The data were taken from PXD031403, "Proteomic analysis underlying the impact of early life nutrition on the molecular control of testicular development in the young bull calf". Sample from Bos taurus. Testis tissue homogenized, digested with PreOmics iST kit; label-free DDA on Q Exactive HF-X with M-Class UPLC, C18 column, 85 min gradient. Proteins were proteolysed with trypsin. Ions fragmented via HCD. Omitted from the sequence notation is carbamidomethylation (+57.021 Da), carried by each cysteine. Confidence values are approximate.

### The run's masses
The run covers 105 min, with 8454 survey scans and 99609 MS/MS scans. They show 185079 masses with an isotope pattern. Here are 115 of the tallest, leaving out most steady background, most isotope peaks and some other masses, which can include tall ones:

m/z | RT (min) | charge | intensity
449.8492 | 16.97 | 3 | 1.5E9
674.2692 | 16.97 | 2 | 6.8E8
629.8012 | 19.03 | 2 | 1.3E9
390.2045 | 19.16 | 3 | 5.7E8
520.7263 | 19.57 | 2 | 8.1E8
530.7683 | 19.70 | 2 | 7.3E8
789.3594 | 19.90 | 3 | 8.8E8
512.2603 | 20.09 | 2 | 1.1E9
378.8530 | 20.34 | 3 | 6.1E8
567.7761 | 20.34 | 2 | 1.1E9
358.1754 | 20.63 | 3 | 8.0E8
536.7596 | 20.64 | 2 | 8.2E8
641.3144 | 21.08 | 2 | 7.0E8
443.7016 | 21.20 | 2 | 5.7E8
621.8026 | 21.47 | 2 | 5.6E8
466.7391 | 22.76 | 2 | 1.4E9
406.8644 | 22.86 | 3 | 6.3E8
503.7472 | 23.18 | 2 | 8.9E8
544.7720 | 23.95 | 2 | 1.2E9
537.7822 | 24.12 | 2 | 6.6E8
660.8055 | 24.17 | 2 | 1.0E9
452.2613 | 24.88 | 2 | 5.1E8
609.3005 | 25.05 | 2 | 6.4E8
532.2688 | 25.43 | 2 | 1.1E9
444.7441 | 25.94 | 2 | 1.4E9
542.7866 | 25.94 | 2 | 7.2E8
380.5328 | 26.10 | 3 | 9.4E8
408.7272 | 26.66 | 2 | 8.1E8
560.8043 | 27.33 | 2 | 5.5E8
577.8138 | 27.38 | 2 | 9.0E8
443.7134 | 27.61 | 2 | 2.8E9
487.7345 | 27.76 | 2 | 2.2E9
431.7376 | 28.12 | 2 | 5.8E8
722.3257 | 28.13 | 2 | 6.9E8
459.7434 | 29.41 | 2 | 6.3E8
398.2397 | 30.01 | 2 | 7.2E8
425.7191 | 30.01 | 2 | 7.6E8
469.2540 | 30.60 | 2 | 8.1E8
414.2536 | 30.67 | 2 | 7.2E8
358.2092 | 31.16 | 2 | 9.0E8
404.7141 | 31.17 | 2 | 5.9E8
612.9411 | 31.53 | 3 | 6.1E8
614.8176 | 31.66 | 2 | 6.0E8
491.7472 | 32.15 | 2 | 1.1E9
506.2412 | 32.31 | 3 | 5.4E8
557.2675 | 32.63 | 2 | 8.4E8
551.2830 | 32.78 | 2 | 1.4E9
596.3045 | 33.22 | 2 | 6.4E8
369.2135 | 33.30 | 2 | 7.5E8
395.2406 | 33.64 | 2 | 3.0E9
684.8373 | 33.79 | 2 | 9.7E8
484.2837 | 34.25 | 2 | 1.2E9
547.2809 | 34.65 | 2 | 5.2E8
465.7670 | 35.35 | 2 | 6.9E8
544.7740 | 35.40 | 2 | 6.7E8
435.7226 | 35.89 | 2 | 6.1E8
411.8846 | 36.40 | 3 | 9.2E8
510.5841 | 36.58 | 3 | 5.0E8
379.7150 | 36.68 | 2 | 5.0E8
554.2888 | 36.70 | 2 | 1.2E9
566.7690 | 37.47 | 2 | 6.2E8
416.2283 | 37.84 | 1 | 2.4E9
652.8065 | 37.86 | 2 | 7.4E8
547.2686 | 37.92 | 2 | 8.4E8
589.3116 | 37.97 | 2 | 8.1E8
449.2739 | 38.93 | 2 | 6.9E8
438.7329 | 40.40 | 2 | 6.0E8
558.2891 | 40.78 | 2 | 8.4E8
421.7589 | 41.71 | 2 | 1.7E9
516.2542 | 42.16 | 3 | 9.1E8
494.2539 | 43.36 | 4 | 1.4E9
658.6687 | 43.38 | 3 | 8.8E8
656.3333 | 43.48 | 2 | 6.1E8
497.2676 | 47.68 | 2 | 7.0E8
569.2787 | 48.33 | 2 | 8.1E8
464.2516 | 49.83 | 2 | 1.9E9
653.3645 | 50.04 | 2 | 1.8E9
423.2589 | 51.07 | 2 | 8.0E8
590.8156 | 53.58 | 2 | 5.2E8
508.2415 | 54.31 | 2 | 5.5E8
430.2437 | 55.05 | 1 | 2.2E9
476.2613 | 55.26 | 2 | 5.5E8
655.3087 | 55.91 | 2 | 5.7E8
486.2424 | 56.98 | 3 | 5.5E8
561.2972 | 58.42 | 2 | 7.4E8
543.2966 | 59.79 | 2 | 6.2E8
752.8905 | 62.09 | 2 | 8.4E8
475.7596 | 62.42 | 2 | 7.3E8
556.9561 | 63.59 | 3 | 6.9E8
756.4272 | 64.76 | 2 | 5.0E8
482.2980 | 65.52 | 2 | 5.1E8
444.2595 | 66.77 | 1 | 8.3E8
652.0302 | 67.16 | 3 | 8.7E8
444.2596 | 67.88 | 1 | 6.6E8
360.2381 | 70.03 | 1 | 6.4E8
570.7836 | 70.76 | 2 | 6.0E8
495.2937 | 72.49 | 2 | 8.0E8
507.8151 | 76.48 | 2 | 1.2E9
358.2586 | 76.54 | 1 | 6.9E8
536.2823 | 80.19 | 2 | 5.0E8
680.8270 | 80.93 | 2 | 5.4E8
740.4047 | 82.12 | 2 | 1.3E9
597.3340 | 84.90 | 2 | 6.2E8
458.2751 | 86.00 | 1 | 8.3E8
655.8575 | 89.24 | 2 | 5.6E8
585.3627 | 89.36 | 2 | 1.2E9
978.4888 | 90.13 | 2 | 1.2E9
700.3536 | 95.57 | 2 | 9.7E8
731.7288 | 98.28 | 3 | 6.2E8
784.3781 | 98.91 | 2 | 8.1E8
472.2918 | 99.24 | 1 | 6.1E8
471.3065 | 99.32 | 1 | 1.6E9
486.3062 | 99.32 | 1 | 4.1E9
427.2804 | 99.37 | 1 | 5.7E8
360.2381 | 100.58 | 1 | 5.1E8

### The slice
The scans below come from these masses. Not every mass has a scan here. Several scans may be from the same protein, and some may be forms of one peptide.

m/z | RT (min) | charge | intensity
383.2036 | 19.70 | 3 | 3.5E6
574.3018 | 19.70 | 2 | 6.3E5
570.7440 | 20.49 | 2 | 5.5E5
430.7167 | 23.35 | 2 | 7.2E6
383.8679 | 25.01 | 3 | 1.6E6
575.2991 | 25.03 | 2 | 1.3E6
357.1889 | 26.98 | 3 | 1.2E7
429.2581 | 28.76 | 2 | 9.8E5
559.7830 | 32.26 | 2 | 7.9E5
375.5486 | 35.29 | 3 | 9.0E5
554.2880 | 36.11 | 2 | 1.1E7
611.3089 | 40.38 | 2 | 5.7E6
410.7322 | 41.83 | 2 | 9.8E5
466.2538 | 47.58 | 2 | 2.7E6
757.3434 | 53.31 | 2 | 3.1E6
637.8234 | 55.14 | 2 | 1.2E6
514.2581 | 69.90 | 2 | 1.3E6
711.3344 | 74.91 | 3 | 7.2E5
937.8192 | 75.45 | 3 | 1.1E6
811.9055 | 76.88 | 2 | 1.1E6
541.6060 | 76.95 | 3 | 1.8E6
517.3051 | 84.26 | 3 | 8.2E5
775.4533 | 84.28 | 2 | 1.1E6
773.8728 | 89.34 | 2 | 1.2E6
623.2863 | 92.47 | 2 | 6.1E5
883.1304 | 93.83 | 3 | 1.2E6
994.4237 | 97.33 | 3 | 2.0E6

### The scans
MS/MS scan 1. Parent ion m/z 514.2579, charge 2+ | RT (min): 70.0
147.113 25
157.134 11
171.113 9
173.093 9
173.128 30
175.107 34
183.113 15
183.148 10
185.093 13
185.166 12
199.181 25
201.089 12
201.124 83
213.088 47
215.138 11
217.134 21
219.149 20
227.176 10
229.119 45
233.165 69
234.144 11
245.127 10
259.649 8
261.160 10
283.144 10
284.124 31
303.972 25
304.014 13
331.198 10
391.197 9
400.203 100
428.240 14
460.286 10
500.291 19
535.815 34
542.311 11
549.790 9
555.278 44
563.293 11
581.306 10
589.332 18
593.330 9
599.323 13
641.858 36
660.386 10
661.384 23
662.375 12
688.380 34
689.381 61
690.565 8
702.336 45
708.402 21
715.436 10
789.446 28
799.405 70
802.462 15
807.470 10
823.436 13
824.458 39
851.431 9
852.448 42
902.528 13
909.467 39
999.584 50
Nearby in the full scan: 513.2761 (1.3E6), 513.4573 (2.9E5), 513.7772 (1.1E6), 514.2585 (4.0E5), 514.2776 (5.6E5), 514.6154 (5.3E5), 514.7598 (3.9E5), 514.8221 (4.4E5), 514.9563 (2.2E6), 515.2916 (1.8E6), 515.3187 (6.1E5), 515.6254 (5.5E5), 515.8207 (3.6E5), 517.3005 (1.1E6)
Fragment ions: 147.113 [y1 +K], 234.144 [y2 +S], 555.278 [y5 +SSF], 799.405 [y7 +PF], 400.203 [y7++], 229.119 [b2 +LD], 391.197 [y7-H2O++], 201.124 [a2]
Sequences that fit:
#1 LDPFSSFSK	98%
Source protein: Protein CASP (CUX1, A0AAA9SJ86)
Likely interfering peptide: LFPDAPLSLEANKK [z=3] - 261.160 [b2], 460.286 [y4], 589.332 [y5], 789.446 [y7], 902.528 [y8], 999.584 [y9]

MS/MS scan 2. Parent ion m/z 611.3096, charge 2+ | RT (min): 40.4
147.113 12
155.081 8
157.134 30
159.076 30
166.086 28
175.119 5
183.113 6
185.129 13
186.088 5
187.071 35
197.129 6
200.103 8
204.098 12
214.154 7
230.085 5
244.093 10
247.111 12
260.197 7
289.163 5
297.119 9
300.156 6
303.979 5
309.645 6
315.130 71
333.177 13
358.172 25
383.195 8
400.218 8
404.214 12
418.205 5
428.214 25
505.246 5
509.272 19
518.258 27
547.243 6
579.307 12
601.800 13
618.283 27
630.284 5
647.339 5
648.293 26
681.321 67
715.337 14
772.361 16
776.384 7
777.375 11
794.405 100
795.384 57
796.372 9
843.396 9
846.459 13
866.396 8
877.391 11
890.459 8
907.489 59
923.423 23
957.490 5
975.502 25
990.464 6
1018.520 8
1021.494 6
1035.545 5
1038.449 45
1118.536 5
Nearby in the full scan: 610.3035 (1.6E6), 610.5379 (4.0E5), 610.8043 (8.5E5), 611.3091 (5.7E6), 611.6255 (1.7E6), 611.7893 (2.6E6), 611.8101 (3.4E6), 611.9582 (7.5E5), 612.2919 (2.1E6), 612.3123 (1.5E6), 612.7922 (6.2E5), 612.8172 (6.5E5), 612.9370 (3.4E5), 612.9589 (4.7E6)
Fragment ions: 147.113 [y1 +K], 333.177 [y3 +GE], 404.214 [y4 +A], 518.258 [y5 +N], 681.321 [y6 +Y], 794.405 [y7 +L], 907.489 [y8 +I], 1035.545 [y9 +Q], 187.071 [b2 +DA], 315.130 [b3 +Q], 428.214 [b4 +I], 777.375 [y7-NH3], 890.459 [y8-NH3], 1018.520 [y9-NH3], 509.272 [y9-H2O++], 297.119 [b3-H2O], 159.076 [a2], 400.218 [a4], 186.088 [internal-NA], 200.103 [internal-AQ]
Sequences that fit:
#1 DAQILYNAGEK	99%
Source protein: Annexin A3 (ANXA3, Q3SWX7)
Likely interfering peptide: ALDGAFTEENR [z=2] - 175.119 [y1], 185.129 [b2], 289.163 [y2], 300.156 [b3], 418.205 [y3], 547.243 [y4], 648.293 [y5], 866.396 [y7], 923.423 [y8], 1038.449 [y9]

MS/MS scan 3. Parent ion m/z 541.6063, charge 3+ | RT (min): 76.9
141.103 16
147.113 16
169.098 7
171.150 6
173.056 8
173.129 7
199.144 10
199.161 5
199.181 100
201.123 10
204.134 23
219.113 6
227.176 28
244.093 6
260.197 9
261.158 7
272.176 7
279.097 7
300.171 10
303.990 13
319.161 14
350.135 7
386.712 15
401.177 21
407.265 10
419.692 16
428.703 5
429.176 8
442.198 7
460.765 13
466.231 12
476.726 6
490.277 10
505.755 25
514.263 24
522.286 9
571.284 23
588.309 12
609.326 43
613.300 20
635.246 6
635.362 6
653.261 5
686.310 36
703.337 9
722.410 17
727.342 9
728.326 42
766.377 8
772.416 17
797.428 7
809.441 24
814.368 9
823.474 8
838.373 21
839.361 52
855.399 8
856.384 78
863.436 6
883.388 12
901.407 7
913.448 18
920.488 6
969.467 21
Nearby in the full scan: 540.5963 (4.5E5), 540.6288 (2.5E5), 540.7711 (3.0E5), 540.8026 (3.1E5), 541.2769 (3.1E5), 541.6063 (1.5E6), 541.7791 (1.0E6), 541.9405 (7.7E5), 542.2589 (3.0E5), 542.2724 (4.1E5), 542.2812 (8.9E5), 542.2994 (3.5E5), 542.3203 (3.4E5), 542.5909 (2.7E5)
Fragment ions: 147.113 [y1 +K], 260.197 [y2 +L], 407.265 [y3 +F], 204.134 [y3++], 609.326 [y5 +SD], 722.410 [y6 +L], 809.441 [y7 +S], 401.177 [b3 +RDE], 514.263 [b4 +L], 571.284 [b5 +G], 686.310 [b6 +D], 814.368 [b7 +Q], 901.407 [b8 +S], 883.388 [b8-H2O], 442.198 [b8-H2O++], 350.135 [internal-SDF]
Sequences that fit:
#1 RDELGDQSLSDFLK	99%
Source protein: GTPase, IMAP family member 7 (GIMAP7, Q2KJJ4)

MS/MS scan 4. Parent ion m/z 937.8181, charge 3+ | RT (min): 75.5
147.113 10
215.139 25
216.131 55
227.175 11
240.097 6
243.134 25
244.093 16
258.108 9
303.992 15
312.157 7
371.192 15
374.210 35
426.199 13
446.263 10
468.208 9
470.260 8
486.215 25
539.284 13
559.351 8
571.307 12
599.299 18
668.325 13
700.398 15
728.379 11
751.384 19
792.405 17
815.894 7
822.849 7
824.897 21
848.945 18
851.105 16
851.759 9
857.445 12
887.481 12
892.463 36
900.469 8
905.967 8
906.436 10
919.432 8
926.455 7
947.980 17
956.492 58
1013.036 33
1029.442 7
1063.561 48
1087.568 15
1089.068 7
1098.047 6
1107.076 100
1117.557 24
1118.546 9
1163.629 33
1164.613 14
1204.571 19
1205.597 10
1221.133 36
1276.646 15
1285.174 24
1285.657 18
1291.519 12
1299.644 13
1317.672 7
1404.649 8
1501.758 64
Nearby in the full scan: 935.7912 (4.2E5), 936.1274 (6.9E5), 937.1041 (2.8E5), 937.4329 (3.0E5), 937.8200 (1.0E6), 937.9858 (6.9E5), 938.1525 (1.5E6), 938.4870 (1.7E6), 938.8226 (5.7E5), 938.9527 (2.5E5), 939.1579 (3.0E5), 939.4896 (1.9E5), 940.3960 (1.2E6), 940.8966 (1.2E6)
Fragment ions: 147.113 [y1 +K], 446.263 [y4 +GLE], 559.351 [y5 +L], 887.481 [y9], 1087.568 [y11 +AE], 1299.644 [y13 +PD], 728.379 [y14++ +R], 792.405 [y15++ +Q], 848.945 [y16++ +I], 892.463 [y17++ +S], 956.492 [y18++ +Q], 1013.036 [y19++ +I], 1063.561 [y20++ +T], 1107.076 [y21++ +S], 1163.629 [y22++ +L], 1221.133 [y23++ +D], 1285.174 [y24++ +Q], 243.134 [b2 +LE], 371.192 [b3 +Q], 486.215 [b4 +D], 599.299 [b5 +L], 900.469 [b8 +STI], 947.980 [y18-NH3++], 1276.646 [y24-NH3++], 468.208 [b4-H2O], 668.325 [b6-H2O], 1118.546 [b21-NH3++], 215.139 [a2], 571.307 [a5], 240.097 [internal-EQ-H2O], 244.093 [internal-QD], 258.108 [internal-EQ]
Sequences that fit:
#1 LEQDLSTIQSIQRPDAEGAAELGLEK	99%
Source protein: Protein CASP (CUX1, A0AAA9SJ86)

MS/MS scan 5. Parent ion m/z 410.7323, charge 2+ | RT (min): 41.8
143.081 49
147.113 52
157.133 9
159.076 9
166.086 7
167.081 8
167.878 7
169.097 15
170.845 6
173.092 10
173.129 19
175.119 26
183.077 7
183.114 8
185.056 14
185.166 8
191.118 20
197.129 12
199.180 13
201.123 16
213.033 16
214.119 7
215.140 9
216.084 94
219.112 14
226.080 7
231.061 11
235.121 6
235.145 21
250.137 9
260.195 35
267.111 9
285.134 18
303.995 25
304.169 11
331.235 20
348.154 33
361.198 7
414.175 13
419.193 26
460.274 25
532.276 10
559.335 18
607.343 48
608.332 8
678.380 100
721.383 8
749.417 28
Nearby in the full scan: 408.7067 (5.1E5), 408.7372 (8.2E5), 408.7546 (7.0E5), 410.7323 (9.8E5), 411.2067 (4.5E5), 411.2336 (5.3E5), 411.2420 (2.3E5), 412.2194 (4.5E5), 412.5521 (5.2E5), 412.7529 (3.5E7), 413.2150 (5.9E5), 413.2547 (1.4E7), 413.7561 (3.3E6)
Fragment ions: 147.113 [y1 +K], 260.195 [y2 +L], 331.235 [y3 +A], 460.274 [y4 +E], 607.343 [y5 +F], 678.380 [y6 +A], 749.417 [y7 +A], 143.081 [b2 +AA], 214.119 [b3 +A], 348.154 [internal-AFE], 419.193 [internal-AAFE]
Sequences that fit:
#1 AAAFEALK	99%
Source protein: Large ribosomal subunit protein mL63 (MRPL57, Q3ZC04)

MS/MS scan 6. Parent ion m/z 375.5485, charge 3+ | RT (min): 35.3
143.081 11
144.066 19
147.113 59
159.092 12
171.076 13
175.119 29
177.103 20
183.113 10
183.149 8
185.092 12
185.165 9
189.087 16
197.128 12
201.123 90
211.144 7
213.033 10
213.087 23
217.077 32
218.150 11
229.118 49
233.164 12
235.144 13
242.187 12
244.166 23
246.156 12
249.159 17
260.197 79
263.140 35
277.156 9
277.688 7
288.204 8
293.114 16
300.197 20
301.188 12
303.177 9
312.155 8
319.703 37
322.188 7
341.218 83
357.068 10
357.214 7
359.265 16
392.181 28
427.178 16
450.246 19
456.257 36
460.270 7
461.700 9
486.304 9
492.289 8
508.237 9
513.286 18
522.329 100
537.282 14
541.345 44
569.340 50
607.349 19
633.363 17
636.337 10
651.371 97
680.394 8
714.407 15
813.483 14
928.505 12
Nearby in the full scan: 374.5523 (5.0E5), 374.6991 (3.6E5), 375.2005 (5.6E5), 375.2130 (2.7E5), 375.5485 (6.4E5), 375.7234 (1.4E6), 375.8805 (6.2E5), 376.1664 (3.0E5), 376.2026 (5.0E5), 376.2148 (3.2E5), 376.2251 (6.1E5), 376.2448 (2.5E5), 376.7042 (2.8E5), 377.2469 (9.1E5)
Fragment ions: 147.113 [y1 +K], 244.166 [y2 +P], 322.188 [y6++], 813.483 [y8 +GI], 928.505 [y9 +D], 513.286 [y10++ +P], 197.128 [b2 +VP], 312.155 [b3 +D]
Sequences that fit:
#1 VPDGIVSVNPK	90%
Source protein: Calsyntenin-1 (CLSTN1, F1MD95)

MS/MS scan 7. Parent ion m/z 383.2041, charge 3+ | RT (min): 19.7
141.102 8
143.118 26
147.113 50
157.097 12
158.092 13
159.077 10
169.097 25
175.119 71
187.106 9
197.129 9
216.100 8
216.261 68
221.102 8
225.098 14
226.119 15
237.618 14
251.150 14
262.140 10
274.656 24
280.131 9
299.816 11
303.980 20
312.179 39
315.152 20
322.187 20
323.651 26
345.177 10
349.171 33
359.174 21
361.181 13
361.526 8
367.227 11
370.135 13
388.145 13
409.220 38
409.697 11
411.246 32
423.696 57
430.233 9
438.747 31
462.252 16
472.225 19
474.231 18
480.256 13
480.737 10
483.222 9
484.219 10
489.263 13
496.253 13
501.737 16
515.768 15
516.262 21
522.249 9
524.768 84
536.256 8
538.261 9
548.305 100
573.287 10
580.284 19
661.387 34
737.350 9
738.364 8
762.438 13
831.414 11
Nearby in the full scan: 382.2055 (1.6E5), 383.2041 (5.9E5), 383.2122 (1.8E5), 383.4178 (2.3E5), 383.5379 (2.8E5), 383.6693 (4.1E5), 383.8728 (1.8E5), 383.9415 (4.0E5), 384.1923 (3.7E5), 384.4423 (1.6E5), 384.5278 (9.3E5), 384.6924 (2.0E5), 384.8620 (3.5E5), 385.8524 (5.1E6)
Fragment ions: 175.119 [y1 +R], 312.179 [y2 +H], 411.246 [y3 +V], 548.305 [y4 +H], 274.656 [y4++], 661.387 [y5 +I], 762.438 [y6 +T], 438.747 [y7++ +N], 496.253 [y8++ +N[Deamidated]], 524.768 [y9++ +G], 157.097 [b2 +VG], 737.350 [b7], 158.092 [y1-NH3], 430.233 [y7-NH3++], 515.768 [y9-H2O++], 516.262 [y9-NH3++], 388.145 [internal-GN[Deamidated]NT]
Sequences that fit:
#1 VGN[Deamidated]NTIHVHR	90%
#2 VGNN[Deamidated]TIHVHR	5%
Same sequence; the site is what is uncertain.
Source protein: Dickkopf-related protein 3 (DKK3, F6PSM0)

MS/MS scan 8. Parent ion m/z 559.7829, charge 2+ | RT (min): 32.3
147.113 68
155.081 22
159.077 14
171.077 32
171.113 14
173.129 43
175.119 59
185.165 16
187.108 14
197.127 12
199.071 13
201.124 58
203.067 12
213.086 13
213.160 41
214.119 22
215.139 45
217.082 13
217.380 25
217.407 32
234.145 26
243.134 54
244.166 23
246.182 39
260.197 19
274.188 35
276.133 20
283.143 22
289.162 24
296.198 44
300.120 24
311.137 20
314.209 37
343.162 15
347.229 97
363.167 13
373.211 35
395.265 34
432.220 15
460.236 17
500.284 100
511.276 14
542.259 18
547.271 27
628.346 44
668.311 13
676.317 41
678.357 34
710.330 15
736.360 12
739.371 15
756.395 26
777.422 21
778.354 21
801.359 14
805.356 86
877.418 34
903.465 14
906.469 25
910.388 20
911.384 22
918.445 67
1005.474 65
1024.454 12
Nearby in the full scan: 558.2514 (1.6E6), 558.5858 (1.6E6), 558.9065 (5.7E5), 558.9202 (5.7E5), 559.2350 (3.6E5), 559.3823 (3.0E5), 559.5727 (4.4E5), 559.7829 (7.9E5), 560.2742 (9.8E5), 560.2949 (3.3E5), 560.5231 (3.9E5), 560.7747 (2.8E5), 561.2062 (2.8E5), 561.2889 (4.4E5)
Fragment ions: 147.113 [y1 +K], 373.211 [y3 +PE], 460.236 [y4 +S], 547.271 [y5 +S], 676.317 [y6 +E], 805.356 [y7 +E], 918.445 [y8 +I], 1005.474 [y9 +S], 201.124 [b2 +LS], 314.209 [b3 +I], 296.198 [b3-H2O], 173.129 [a2]
Sequences that fit:
#1 LSIEESSPEK	99%
Source protein: Nuclear receptor corepressor 1 (NCOR1, A0AAA9RZH3)
Likely interfering peptide: VNEVNQFAAK [z=2] - 214.119 [b2], 343.162 [b3], 678.357 [y6], 777.422 [y7], 906.469 [y8]

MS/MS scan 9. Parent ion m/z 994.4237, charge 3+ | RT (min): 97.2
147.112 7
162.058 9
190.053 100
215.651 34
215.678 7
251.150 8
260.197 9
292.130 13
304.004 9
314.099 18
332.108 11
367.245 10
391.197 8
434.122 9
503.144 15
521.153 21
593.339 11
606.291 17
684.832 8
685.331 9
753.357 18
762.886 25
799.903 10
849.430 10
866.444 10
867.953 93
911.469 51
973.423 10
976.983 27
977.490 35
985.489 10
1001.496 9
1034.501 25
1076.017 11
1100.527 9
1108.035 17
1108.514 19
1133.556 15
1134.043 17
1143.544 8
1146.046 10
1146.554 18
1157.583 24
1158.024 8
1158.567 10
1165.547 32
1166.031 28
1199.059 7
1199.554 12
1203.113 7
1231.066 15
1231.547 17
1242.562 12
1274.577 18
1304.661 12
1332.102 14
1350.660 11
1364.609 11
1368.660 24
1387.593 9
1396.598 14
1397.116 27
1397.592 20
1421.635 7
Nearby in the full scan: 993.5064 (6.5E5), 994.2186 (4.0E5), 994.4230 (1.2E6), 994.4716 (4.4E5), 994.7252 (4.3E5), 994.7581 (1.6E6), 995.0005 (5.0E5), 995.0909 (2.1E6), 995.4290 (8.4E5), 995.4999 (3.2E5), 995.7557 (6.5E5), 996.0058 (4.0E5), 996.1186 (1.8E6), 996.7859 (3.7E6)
Fragment ions: 147.112 [y1 +K], 260.197 [y2 +L], 606.291 [y5 +GCE], 753.357 [y6 +F], 866.444 [y7 +L], 1143.544 [y9 +NY], 1368.660 [y11 +PQ], 684.832 [y11++], 762.886 [y12++ +R], 867.953 [y14++ +PL], 911.469 [y15++ +S], 976.983 [y16++ +M], 1034.501 [y17++ +D], 1108.035 [y18++ +M[Oxidation]], 1165.547 [y19++ +D], 1231.066 [y20++ +M], 1274.577 [y21++ +S], 1396.598 [y23++ +ED], 190.053 [b1 +[Acetyl]-M[Oxidation]], 434.122 [b3 +ED], 521.153 [b4 +S], 1350.660 [y11-H2O], 1076.017 [y18-CH4SO++], 1199.059 [y20-CH4SO++], 1364.609 [y23-CH4SO++], 1387.593 [y23-H2O++], 503.144 [b4-H2O], 162.058 [a1], 314.099 [internal-EDS-H2O], 332.108 [internal-EDS], 367.245 [internal-PLR], 391.197 [internal-NYL], 685.331 [y11++ isotope], 977.490 [y16++ isotope], 1199.554 [y20-CH4SO++ isotope]
Sequences that fit:
#1 [Acetyl]-M[Oxidation]EDSMDM[Oxidation]DMSPLRPQNYLFGCELK	95%
Source protein: Nucleophosmin (NPM1, Q3T160)

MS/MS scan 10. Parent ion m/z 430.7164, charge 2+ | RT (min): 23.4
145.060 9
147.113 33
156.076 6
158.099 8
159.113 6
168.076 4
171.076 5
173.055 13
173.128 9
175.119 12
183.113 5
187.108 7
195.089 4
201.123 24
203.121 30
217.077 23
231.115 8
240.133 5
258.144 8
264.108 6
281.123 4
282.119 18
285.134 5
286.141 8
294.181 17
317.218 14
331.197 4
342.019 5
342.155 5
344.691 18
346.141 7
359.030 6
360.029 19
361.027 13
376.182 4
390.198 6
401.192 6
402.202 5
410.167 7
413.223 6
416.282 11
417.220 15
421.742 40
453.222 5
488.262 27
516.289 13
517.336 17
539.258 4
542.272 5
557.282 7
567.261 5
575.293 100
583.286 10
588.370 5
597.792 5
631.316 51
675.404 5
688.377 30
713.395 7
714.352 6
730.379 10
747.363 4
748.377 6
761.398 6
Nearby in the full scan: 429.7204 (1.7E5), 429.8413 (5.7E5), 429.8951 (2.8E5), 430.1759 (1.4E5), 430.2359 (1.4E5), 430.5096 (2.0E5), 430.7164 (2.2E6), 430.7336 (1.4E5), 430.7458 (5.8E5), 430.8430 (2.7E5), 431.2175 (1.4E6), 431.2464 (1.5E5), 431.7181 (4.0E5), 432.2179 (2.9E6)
Fragment ions: 147.113 [y1 +K], 294.181 [y2 +F], 488.262 [y4 +GH], 575.293 [y5 +S], 688.377 [y6 +L], 344.691 [y6++], 402.202 [y7++ +D], 173.055 [b2 +GD], 286.141 [b3 +L], 557.282 [y5-H2O], 145.060 [a2], 258.144 [a3], 264.108 [internal-SGH-H2O], 282.119 [internal-SGH], 342.155 [internal-GHF]
Sequences that fit:
#1 GDLSGHFK	99%
Source protein: Annexin A3 (ANXA3, Q3SWX7)

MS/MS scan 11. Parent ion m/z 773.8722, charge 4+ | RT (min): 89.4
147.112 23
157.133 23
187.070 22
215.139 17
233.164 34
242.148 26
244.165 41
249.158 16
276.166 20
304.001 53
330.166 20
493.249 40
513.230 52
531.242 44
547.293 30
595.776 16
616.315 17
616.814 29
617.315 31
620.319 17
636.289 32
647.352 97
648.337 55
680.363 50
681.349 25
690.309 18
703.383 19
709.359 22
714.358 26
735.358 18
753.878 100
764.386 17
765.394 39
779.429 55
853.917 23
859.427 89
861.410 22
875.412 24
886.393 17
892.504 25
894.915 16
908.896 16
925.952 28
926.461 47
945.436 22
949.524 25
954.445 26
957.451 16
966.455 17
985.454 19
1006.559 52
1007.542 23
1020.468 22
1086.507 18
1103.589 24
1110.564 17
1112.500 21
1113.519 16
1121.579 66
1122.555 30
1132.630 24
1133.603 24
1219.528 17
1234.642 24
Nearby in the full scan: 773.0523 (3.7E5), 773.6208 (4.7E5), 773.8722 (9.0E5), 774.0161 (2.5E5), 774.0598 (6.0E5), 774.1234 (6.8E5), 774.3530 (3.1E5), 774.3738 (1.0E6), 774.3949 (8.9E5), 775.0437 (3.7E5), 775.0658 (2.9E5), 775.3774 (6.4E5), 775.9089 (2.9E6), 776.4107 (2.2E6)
Fragment ions: 647.352 [y5], 859.427 [y7 +PD], 753.878 [y12++], 925.952 [y16++], 714.358 [b6], 926.461 [b8 +PD], 1112.500 [b10 +GE], 966.455 [b9-NH3]
Sequences that fit:
#1 VKLEEDPDGEEGSSIPWNHLPDPEVFR selected as M+1	90%
Source protein: Zinc finger protein 24 (ZNF24, A0ABI0NTK4)

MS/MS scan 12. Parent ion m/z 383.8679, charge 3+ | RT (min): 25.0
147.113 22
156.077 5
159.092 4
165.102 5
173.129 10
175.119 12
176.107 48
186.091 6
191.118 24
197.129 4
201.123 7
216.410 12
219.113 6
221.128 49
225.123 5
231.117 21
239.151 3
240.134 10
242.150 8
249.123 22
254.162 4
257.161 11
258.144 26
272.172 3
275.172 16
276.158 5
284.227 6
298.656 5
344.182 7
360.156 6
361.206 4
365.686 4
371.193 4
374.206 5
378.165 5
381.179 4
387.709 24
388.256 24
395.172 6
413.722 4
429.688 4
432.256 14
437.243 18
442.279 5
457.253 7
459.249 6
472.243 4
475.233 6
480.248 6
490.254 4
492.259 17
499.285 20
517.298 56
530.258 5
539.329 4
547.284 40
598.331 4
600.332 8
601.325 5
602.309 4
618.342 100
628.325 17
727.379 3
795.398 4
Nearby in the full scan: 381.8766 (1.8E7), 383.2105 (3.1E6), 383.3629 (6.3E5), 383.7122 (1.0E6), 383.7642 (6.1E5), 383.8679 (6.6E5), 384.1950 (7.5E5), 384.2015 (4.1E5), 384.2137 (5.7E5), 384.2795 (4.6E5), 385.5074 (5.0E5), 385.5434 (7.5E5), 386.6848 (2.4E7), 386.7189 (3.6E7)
Fragment ions: 147.113 [y1 +K], 276.158 [y2 +E], 387.709 [y6++], 437.243 [y7++ +V], 258.144 [y2-H2O], 628.325 [b5-H2O], 727.379 [b6-H2O], 249.123 [a2]
Sequences that fit:
#1 EFVNRVEEK	99%
Source protein: choline-phosphate cytidylyltransferase (PCYT1B, A0AAA9SPG8)

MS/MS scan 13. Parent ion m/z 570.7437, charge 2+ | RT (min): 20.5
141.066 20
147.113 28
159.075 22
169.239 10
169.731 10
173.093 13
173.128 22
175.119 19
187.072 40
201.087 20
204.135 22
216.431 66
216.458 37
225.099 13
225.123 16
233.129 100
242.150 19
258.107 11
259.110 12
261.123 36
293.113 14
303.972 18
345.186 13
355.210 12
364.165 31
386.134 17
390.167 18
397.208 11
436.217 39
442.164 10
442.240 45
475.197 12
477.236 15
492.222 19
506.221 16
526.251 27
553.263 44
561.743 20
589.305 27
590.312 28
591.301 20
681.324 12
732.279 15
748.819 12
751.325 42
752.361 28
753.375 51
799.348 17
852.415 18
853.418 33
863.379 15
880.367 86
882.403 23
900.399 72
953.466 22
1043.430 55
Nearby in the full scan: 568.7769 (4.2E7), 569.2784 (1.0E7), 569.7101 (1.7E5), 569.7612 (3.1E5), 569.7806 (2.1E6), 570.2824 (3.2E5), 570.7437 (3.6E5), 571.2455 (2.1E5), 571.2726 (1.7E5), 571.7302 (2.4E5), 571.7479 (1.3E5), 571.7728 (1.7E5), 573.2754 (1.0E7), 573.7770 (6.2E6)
Fragment ions: 147.113 [y1 +K], 204.135 [y2 +G], 364.165 [y3 +C], 492.222 [y4 +Q], 751.325 [y6 +CV], 880.367 [y7 +E], 1043.430 [y8 +Y], 261.123 [b2 +PY], 390.167 [b3 +E], 475.197 [y4-NH3], 233.129 [a2], 561.743 [p-H2O++]
Sequences that fit:
#1 PYECVQCGK	95%
Source protein: Zinc finger protein 24 (ZNF24, A0ABI0NTK4)

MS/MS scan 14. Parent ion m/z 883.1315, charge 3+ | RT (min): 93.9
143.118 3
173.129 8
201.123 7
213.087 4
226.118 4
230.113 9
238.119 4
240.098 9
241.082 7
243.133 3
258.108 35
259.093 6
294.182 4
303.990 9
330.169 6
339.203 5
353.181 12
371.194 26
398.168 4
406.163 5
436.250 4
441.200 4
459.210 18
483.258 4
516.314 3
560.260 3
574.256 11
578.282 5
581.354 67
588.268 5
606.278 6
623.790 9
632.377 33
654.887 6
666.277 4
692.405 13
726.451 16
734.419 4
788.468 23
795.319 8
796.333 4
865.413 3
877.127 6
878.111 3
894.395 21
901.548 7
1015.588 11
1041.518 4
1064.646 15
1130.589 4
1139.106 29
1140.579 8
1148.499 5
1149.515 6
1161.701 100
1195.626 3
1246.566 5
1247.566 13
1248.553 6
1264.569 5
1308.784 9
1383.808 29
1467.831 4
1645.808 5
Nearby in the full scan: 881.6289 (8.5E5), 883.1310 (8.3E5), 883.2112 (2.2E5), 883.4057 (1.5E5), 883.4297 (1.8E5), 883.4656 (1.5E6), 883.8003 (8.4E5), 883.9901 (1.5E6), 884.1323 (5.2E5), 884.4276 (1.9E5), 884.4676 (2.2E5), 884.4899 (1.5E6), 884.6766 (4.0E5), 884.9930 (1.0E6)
Fragment ions: 294.182 [y2 +FK], 632.377 [y5 +PQI], 788.468 [y7 +GV], 901.548 [y8 +I], 1015.588 [y9 +N], 1383.808 [y13], 692.405 [y13++], 1139.106 [y22++], 1195.626 [y23++ +I], 258.108 [b2 +QE], 371.194 [b3 +I], 1264.569 [b12], 1130.589 [y22-NH3++], 240.098 [b2-H2O], 241.082 [b2-NH3], 353.181 [b3-H2O], 1148.499 [b11-NH3], 574.256 [b11-H2O++], 1246.566 [b12-H2O], 1247.566 [b12-NH3], 623.790 [b12-H2O++], 865.413 [b17-NH3++], 230.113 [a2], 877.127 [p-H2O+++], 226.118 [internal-PQ], 243.133 [internal-EI], 339.203 [internal-PQI], 483.258 [internal-PGTLN]
Sequences that fit:
#1 QEIPSAGESHEVPGTLNIGVPQIFK	90%
Source protein: Zinc finger protein 24 (ZNF24, A0ABI0NTK4)
Likely interfering peptide: SIEEFPPLQPILQQK [z=2] - 201.123 [b2], 330.169 [b3], 459.210 [b4], 516.314 [y4], 606.278 [b5], 726.451 [y6], 1064.646 [y9], 1161.701 [y10]

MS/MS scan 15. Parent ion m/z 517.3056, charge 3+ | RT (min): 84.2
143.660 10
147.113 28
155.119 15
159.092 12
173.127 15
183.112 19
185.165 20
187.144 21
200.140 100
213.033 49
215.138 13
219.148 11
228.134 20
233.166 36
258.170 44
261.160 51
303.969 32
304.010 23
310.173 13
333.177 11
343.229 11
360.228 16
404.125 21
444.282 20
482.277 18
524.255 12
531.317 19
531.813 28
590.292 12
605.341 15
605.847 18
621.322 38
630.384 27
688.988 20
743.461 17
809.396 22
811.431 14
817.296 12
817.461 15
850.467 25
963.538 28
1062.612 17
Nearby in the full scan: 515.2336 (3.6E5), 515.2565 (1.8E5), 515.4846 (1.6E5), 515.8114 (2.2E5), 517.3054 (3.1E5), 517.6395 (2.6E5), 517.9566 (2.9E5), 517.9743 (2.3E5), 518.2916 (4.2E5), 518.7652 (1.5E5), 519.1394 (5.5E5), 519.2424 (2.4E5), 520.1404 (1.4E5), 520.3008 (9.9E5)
Fragment ions: 147.113 [y1 +K], 310.173 [y2 +Y], 621.322 [y5 +PDV], 850.467 [y7 +TK], 963.538 [y8 +I], 482.277 [y8++], 1062.612 [y9 +V], 531.813 [y9++], 605.341 [y10++ +F], 228.134 [b2 +NI], 200.140 [a2], 360.228 [internal-LFV], 605.847 [y10++ isotope]
Sequences that fit:
#1 NILFVITKPDVYK	99%
Source protein: Nascent polypeptide-associated complex subunit alpha (NACA, Q5E9A1)
Likely interfering peptide: HEVTGWVLVSPLSK [z=3] - 444.282 [y4], 630.384 [y6], 743.461 [y7], 809.396 [b7]

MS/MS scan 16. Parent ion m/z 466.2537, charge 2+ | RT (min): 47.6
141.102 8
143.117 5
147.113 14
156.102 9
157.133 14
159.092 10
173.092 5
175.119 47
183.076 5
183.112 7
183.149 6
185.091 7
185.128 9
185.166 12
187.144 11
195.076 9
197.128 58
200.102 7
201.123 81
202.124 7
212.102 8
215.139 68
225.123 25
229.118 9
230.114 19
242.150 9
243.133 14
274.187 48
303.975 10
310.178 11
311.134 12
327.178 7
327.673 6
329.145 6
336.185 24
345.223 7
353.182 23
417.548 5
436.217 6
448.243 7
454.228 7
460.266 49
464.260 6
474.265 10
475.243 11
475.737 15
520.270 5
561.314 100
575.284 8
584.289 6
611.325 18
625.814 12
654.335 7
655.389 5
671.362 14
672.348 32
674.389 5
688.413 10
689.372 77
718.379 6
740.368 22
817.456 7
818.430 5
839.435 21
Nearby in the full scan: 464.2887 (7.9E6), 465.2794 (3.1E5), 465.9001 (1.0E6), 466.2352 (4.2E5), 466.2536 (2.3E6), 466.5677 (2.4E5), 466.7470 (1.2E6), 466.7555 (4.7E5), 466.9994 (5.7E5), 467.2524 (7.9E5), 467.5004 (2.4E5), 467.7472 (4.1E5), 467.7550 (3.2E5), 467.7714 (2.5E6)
Fragment ions: 175.119 [y1 +R], 274.187 [y2 +V], 460.266 [y3 +W], 561.314 [y4 +T], 689.372 [y5 +Q], 243.133 [b2 +EL], 671.362 [y5-H2O], 672.348 [y5-NH3], 336.185 [y5-H2O++], 225.123 [b2-H2O], 353.182 [b3-H2O], 454.228 [b4-H2O], 740.368 [b6-NH3], 215.139 [a2], 212.102 [internal-QT-H2O], 230.114 [internal-QT], 242.150 [internal-LQ], 159.092 [immonium W]
Sequences that fit:
#1 ELQTWVR	95%
Source protein: Zinc finger protein 24 (ZNF24, A0ABI0NTK4)
Likely interfering peptide: DIEAQVEHEGLR [z=3] - 229.118 [b2], 345.223 [y3], 474.265 [y4], 611.325 [y5], 839.435 [y7]

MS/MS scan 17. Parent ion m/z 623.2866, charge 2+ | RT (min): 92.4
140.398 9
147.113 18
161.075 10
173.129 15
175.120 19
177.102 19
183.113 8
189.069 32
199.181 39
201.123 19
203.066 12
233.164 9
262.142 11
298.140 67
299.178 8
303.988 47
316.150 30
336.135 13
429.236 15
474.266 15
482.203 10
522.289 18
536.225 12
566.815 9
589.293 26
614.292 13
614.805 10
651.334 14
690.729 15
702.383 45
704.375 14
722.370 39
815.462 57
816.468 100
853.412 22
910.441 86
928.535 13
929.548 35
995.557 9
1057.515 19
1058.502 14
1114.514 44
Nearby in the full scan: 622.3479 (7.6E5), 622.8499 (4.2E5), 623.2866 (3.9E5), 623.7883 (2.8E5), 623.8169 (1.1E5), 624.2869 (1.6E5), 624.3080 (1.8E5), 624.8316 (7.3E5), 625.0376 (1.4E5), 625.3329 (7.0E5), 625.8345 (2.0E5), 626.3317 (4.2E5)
Fragment ions: 147.113 [y1 +K], 262.142 [y2 +D], 522.289 [y4 +FL], 651.334 [y5 +E], 722.370 [y6 +A], 853.412 [y7 +M], 910.441 [y8 +G], 1057.515 [y9 +F], 1114.514 [y10 +G], 189.069 [b2 +MG], 336.135 [b3 +F], 704.375 [y6-H2O], 161.075 [a2], 614.292 [p-H2O++]
Sequences that fit:
#1 MGFGMAEFLDK	99%
Source protein: Squalene synthase (FDFT1, Q32KR6)

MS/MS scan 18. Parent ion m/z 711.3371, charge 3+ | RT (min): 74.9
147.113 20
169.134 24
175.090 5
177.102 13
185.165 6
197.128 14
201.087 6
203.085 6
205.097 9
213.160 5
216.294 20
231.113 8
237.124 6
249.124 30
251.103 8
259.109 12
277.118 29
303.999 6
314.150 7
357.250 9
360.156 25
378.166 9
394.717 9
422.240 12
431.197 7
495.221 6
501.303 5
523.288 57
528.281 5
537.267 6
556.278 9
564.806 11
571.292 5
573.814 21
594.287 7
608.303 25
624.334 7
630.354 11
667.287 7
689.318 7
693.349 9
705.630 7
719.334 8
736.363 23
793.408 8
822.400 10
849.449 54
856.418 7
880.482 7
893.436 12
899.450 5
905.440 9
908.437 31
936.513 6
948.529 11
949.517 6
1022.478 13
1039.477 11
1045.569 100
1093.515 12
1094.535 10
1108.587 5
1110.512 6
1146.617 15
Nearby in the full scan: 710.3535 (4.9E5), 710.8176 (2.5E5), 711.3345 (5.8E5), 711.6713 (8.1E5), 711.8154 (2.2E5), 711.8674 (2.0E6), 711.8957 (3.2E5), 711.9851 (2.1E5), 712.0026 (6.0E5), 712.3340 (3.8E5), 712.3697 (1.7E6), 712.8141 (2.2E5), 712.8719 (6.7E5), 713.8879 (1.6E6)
Fragment ions: 147.113 [y1 +K], 357.250 [y3 +PI], 501.303 [y5 +GS], 793.408 [y7 +YE], 908.437 [y8 +N[Deamidated]], 1039.477 [y9 +M], 1110.512 [y10 +A], 495.221 [b4], 594.287 [b5 +V], 822.400 [b7 +VE], 893.436 [b8 +A], 1022.478 [b9 +E], 1093.515 [b10 +A]
Sequences that fit:
#1 DELHVVEAEAMN[Deamidated]YEGSPIK	99%
Source protein: Nucleophosmin (NPM1, Q3T160)

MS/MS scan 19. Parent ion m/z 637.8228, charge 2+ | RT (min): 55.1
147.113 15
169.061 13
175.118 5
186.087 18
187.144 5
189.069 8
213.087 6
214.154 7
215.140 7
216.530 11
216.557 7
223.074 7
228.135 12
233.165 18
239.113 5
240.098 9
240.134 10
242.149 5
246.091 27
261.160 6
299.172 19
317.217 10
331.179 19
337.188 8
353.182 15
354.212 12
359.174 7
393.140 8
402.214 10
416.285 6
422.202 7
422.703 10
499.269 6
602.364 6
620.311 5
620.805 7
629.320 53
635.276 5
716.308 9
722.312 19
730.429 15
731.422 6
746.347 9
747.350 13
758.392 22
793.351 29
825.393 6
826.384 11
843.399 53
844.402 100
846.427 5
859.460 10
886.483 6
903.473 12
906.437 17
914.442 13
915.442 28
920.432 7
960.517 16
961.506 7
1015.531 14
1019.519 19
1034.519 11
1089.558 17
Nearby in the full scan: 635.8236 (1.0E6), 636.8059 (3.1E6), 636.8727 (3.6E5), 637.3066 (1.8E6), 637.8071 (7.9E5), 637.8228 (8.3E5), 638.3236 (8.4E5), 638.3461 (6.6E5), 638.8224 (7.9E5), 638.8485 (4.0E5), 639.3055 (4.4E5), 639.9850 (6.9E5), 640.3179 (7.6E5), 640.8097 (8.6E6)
Fragment ions: 147.113 [y1 +K], 317.217 [y3 +GL], 416.285 [y4 +V], 602.364 [y5 +W], 730.429 [y7 +GA], 859.460 [y8 +E], 960.517 [y9 +T], 1089.558 [y10 +E], 186.087 [b2 +GQ], 169.061 [b2-NH3], 629.320 [p-NH3++]
Sequences that fit:
#1 GQETEGAWVGLK	99%
Source protein: Armadillo repeat containing X-linked 2 (ARMCX2, Q1RMT5)

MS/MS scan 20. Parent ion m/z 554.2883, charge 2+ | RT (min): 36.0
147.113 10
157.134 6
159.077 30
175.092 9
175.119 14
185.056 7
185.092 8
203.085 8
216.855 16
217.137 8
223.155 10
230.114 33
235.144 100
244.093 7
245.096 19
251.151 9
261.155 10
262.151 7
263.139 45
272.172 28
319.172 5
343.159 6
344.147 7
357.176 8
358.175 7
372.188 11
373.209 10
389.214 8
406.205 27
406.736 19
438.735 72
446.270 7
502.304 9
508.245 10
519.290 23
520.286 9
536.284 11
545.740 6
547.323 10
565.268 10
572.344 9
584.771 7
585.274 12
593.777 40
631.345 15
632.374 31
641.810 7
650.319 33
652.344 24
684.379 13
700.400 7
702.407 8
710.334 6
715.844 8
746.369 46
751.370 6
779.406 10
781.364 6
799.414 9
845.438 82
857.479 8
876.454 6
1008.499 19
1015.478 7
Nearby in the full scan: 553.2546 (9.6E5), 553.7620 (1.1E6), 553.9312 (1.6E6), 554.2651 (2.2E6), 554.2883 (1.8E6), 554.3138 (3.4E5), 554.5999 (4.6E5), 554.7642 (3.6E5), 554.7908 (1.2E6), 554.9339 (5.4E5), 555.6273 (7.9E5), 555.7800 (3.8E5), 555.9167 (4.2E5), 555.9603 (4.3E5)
Fragment ions: 147.113 [y1 +K], 261.155 [y2 +N], 389.214 [y3 +Q], 502.304 [y4 +L], 631.345 [y5 +E], 746.369 [y6 +D], 845.438 [y7 +V], 1008.499 [y8 +Y], 263.139 [b2 +VY], 372.188 [y3-NH3], 235.144 [a2], 344.147 [internal-VDE]
Sequences that fit:
#1 VYVDELQNK	99%
Source protein: GTPase, IMAP family member 7 (GIMAP7, Q2KJJ4)

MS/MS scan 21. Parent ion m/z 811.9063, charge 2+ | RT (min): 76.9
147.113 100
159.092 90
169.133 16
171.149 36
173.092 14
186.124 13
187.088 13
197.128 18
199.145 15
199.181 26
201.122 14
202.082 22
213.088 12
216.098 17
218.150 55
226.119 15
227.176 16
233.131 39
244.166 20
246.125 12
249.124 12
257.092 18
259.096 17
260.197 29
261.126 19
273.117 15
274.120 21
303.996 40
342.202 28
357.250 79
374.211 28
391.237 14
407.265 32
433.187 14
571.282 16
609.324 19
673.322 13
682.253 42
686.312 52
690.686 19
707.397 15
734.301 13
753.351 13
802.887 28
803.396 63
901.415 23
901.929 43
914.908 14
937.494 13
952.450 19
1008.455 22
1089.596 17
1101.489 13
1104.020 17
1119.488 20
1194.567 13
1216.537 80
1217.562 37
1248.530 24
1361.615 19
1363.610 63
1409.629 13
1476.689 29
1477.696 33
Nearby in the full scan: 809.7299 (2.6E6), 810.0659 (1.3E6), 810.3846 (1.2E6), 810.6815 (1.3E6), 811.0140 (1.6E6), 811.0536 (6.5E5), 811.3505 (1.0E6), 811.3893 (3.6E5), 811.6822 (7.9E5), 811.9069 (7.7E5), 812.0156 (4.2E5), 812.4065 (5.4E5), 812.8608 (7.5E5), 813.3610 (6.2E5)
Same neutral mass as scan 3, in a different charge state and at about the same time. Shared peaks include that scan's b5, b6, b8, y1, y2, y3 and y5.
Fragment ions: 147.113 [y1 +K], 260.197 [y2 +L], 407.265 [y3 +F], 609.324 [y5 +SD], 937.494 [y8 +QSL], 571.282 [b5], 686.312 [b6 +D], 901.415 [b8 +QS], 1216.537 [b11 +LSD], 1363.610 [b12 +F], 1476.689 [b13 +L], 802.887 [p-H2O++], 803.396 [p-NH3++], 1477.696 [b13 isotope]
Sequences that fit:
#1 RDELGDQSLSDFLK	99%
Source protein: GTPase, IMAP family member 7 (GIMAP7, Q2KJJ4)

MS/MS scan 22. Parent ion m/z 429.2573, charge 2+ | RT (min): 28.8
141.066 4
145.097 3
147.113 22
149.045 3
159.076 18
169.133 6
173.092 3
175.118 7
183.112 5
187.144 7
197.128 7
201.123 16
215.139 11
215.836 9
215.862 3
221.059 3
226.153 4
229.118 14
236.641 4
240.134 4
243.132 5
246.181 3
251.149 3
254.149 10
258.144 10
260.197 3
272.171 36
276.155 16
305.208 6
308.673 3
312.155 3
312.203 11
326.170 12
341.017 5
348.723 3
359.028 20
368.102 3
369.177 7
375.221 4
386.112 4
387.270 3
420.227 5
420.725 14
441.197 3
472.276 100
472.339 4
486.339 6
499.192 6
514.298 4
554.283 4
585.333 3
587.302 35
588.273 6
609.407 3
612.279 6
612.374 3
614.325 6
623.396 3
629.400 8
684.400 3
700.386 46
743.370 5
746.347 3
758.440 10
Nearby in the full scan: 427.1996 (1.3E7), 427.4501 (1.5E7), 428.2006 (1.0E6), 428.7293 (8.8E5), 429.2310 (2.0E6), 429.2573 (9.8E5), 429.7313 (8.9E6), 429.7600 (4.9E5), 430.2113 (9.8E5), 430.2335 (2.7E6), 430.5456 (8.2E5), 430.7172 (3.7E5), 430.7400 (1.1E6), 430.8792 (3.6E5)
Fragment ions: 147.113 [y1 +K], 260.197 [y2 +L], 629.400 [y5 +QQI], 758.440 [y6 +E], 229.118 [b2 +VE], 612.374 [y5-NH3], 201.123 [a2]
Sequences that fit:
#1 VEQQILK	90%
Source protein: Nuclear receptor corepressor 1 (NCOR1, A0AAA9RZH3)
Likely interfering peptide: GTLDPVEK [z=2] - 159.076 [b2], 276.155 [y2], 375.221 [y3], 472.276 [y4], 587.302 [y5], 700.386 [y6]

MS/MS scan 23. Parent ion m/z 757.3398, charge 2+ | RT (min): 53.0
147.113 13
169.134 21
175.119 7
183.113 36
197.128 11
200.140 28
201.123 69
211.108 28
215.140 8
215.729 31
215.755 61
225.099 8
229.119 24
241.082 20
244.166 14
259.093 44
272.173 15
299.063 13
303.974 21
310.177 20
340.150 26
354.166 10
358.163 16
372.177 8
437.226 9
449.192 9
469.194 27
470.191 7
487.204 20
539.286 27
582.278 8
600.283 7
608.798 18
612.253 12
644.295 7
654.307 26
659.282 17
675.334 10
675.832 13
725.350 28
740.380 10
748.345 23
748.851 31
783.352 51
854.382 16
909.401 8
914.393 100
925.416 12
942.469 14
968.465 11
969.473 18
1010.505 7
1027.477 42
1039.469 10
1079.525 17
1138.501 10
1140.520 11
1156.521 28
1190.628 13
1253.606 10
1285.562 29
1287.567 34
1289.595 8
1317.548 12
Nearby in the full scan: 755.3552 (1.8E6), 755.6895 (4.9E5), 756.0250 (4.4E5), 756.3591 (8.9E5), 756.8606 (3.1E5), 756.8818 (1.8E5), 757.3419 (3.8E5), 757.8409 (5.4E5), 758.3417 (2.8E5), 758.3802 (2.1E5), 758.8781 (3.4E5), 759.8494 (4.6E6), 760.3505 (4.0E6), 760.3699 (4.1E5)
Fragment ions: 147.113 [y1 +K], 310.177 [y2 +Y], 539.286 [y4 +TQ], 654.307 [y5 +D], 783.352 [y6 +E], 914.393 [y7 +M], 1027.477 [y8 +L], 1156.521 [y9 +E], 1285.562 [y10 +E], 229.119 [b2 +EV], 358.163 [b3 +E], 487.204 [b4 +E], 600.283 [b5 +L], 1138.501 [y9-H2O], 211.108 [b2-H2O], 340.150 [b3-H2O], 469.194 [b4-H2O], 582.278 [b5-H2O], 201.123 [a2], 241.082 [internal-EE-H2O], 259.093 [internal-EE], 354.166 [internal-EEL-H2O], 372.177 [internal-EEL]
Sequences that fit:
#1 EVEELMEDTQYK	99%
Source protein: Dickkopf-related protein 3 (DKK3, F6PSM0)

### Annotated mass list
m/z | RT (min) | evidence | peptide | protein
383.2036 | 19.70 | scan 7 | VGN[Deamidated]NTIHVHR (site uncertain) | DKK3
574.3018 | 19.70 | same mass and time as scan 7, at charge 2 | VGN[Deamidated]NTIHVHR (site uncertain) | DKK3
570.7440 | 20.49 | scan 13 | PYECVQCGK | ZNF24
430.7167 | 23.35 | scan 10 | GDLSGHFK | ANXA3
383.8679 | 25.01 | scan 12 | EFVNRVEEK | PCYT1B
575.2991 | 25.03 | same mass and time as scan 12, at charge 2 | EFVNRVEEK | PCYT1B
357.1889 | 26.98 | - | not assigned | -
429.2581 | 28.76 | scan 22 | VEQQILK | NCOR1
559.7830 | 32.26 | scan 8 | LSIEESSPEK | NCOR1
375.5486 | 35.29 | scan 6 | VPDGIVSVNPK | CLSTN1
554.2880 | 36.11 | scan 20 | VYVDELQNK | GIMAP7
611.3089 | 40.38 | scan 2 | DAQILYNAGEK | ANXA3
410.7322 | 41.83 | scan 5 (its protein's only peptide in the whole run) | AAAFEALK | MRPL57 (rests on one peptide)
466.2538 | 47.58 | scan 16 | ELQTWVR | ZNF24
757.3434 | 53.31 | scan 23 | EVEELMEDTQYK | DKK3
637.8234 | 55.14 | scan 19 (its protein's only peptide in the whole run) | GQETEGAWVGLK | ARMCX2 (rests on one peptide)
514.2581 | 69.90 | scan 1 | LDPFSSFSK | CUX1
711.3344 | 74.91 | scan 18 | DELHVVEAEAMN[Deamidated]YEGSPIK | NPM1
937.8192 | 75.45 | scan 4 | LEQDLSTIQSIQRPDAEGAAELGLEK | CUX1
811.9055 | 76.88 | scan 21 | RDELGDQSLSDFLK | GIMAP7
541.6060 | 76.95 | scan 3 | RDELGDQSLSDFLK | GIMAP7
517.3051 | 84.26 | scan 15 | NILFVITKPDVYK | NACA
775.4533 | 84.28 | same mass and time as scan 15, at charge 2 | NILFVITKPDVYK | NACA
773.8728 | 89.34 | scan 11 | VKLEEDPDGEEGSSIPWNHLPDPEVFR selected as M+1 | ZNF24
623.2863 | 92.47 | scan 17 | MGFGMAEFLDK | FDFT1
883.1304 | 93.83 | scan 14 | QEIPSAGESHEVPGTLNIGVPQIFK | ZNF24
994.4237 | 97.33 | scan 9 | [Acetyl]-M[Oxidation]EDSMDM[Oxidation]DMSPLRPQNYLFGCELK | NPM1

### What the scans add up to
- Scans 1 and 4: 2 peptides of Protein CASP (CUX1, A0AAA9SJ86). These scans cover residues 534-559 and 667-675 of its 766 residues.
- Scans 2 and 10: 2 peptides of Annexin A3 (ANXA3, Q3SWX7). These scans cover residues 74-81 and 178-188 of its 323 residues.
- Scans 3, 20 and 21: 2 peptides of GTPase, IMAP family member 7 (GIMAP7, Q2KJJ4). These scans cover residues 134-147 and 223-231 of its 293 residues.
- Scans 7 and 23: 2 peptides of Dickkopf-related protein 3 (DKK3, F6PSM0). These scans cover residues 162-173 and 213-222 of its 458 residues.
- Scans 8 and 22: 2 peptides of Nuclear receptor corepressor 1 (NCOR1, A0AAA9RZH3). These scans cover residues 197-203 and 1257-1266 of its 2502 residues.
- Scans 9 and 18: 2 peptides of Nucleophosmin (NPM1, Q3T160). These scans cover residues 1-24 and 55-73 of its 294 residues.
- Scans 11, 13, 14 and 16: 4 peptides of Zinc finger protein 24 (ZNF24, A0ABI0NTK4). These scans cover residues 26-52, 107-113, 204-228 and 334-342 of its 368 residues.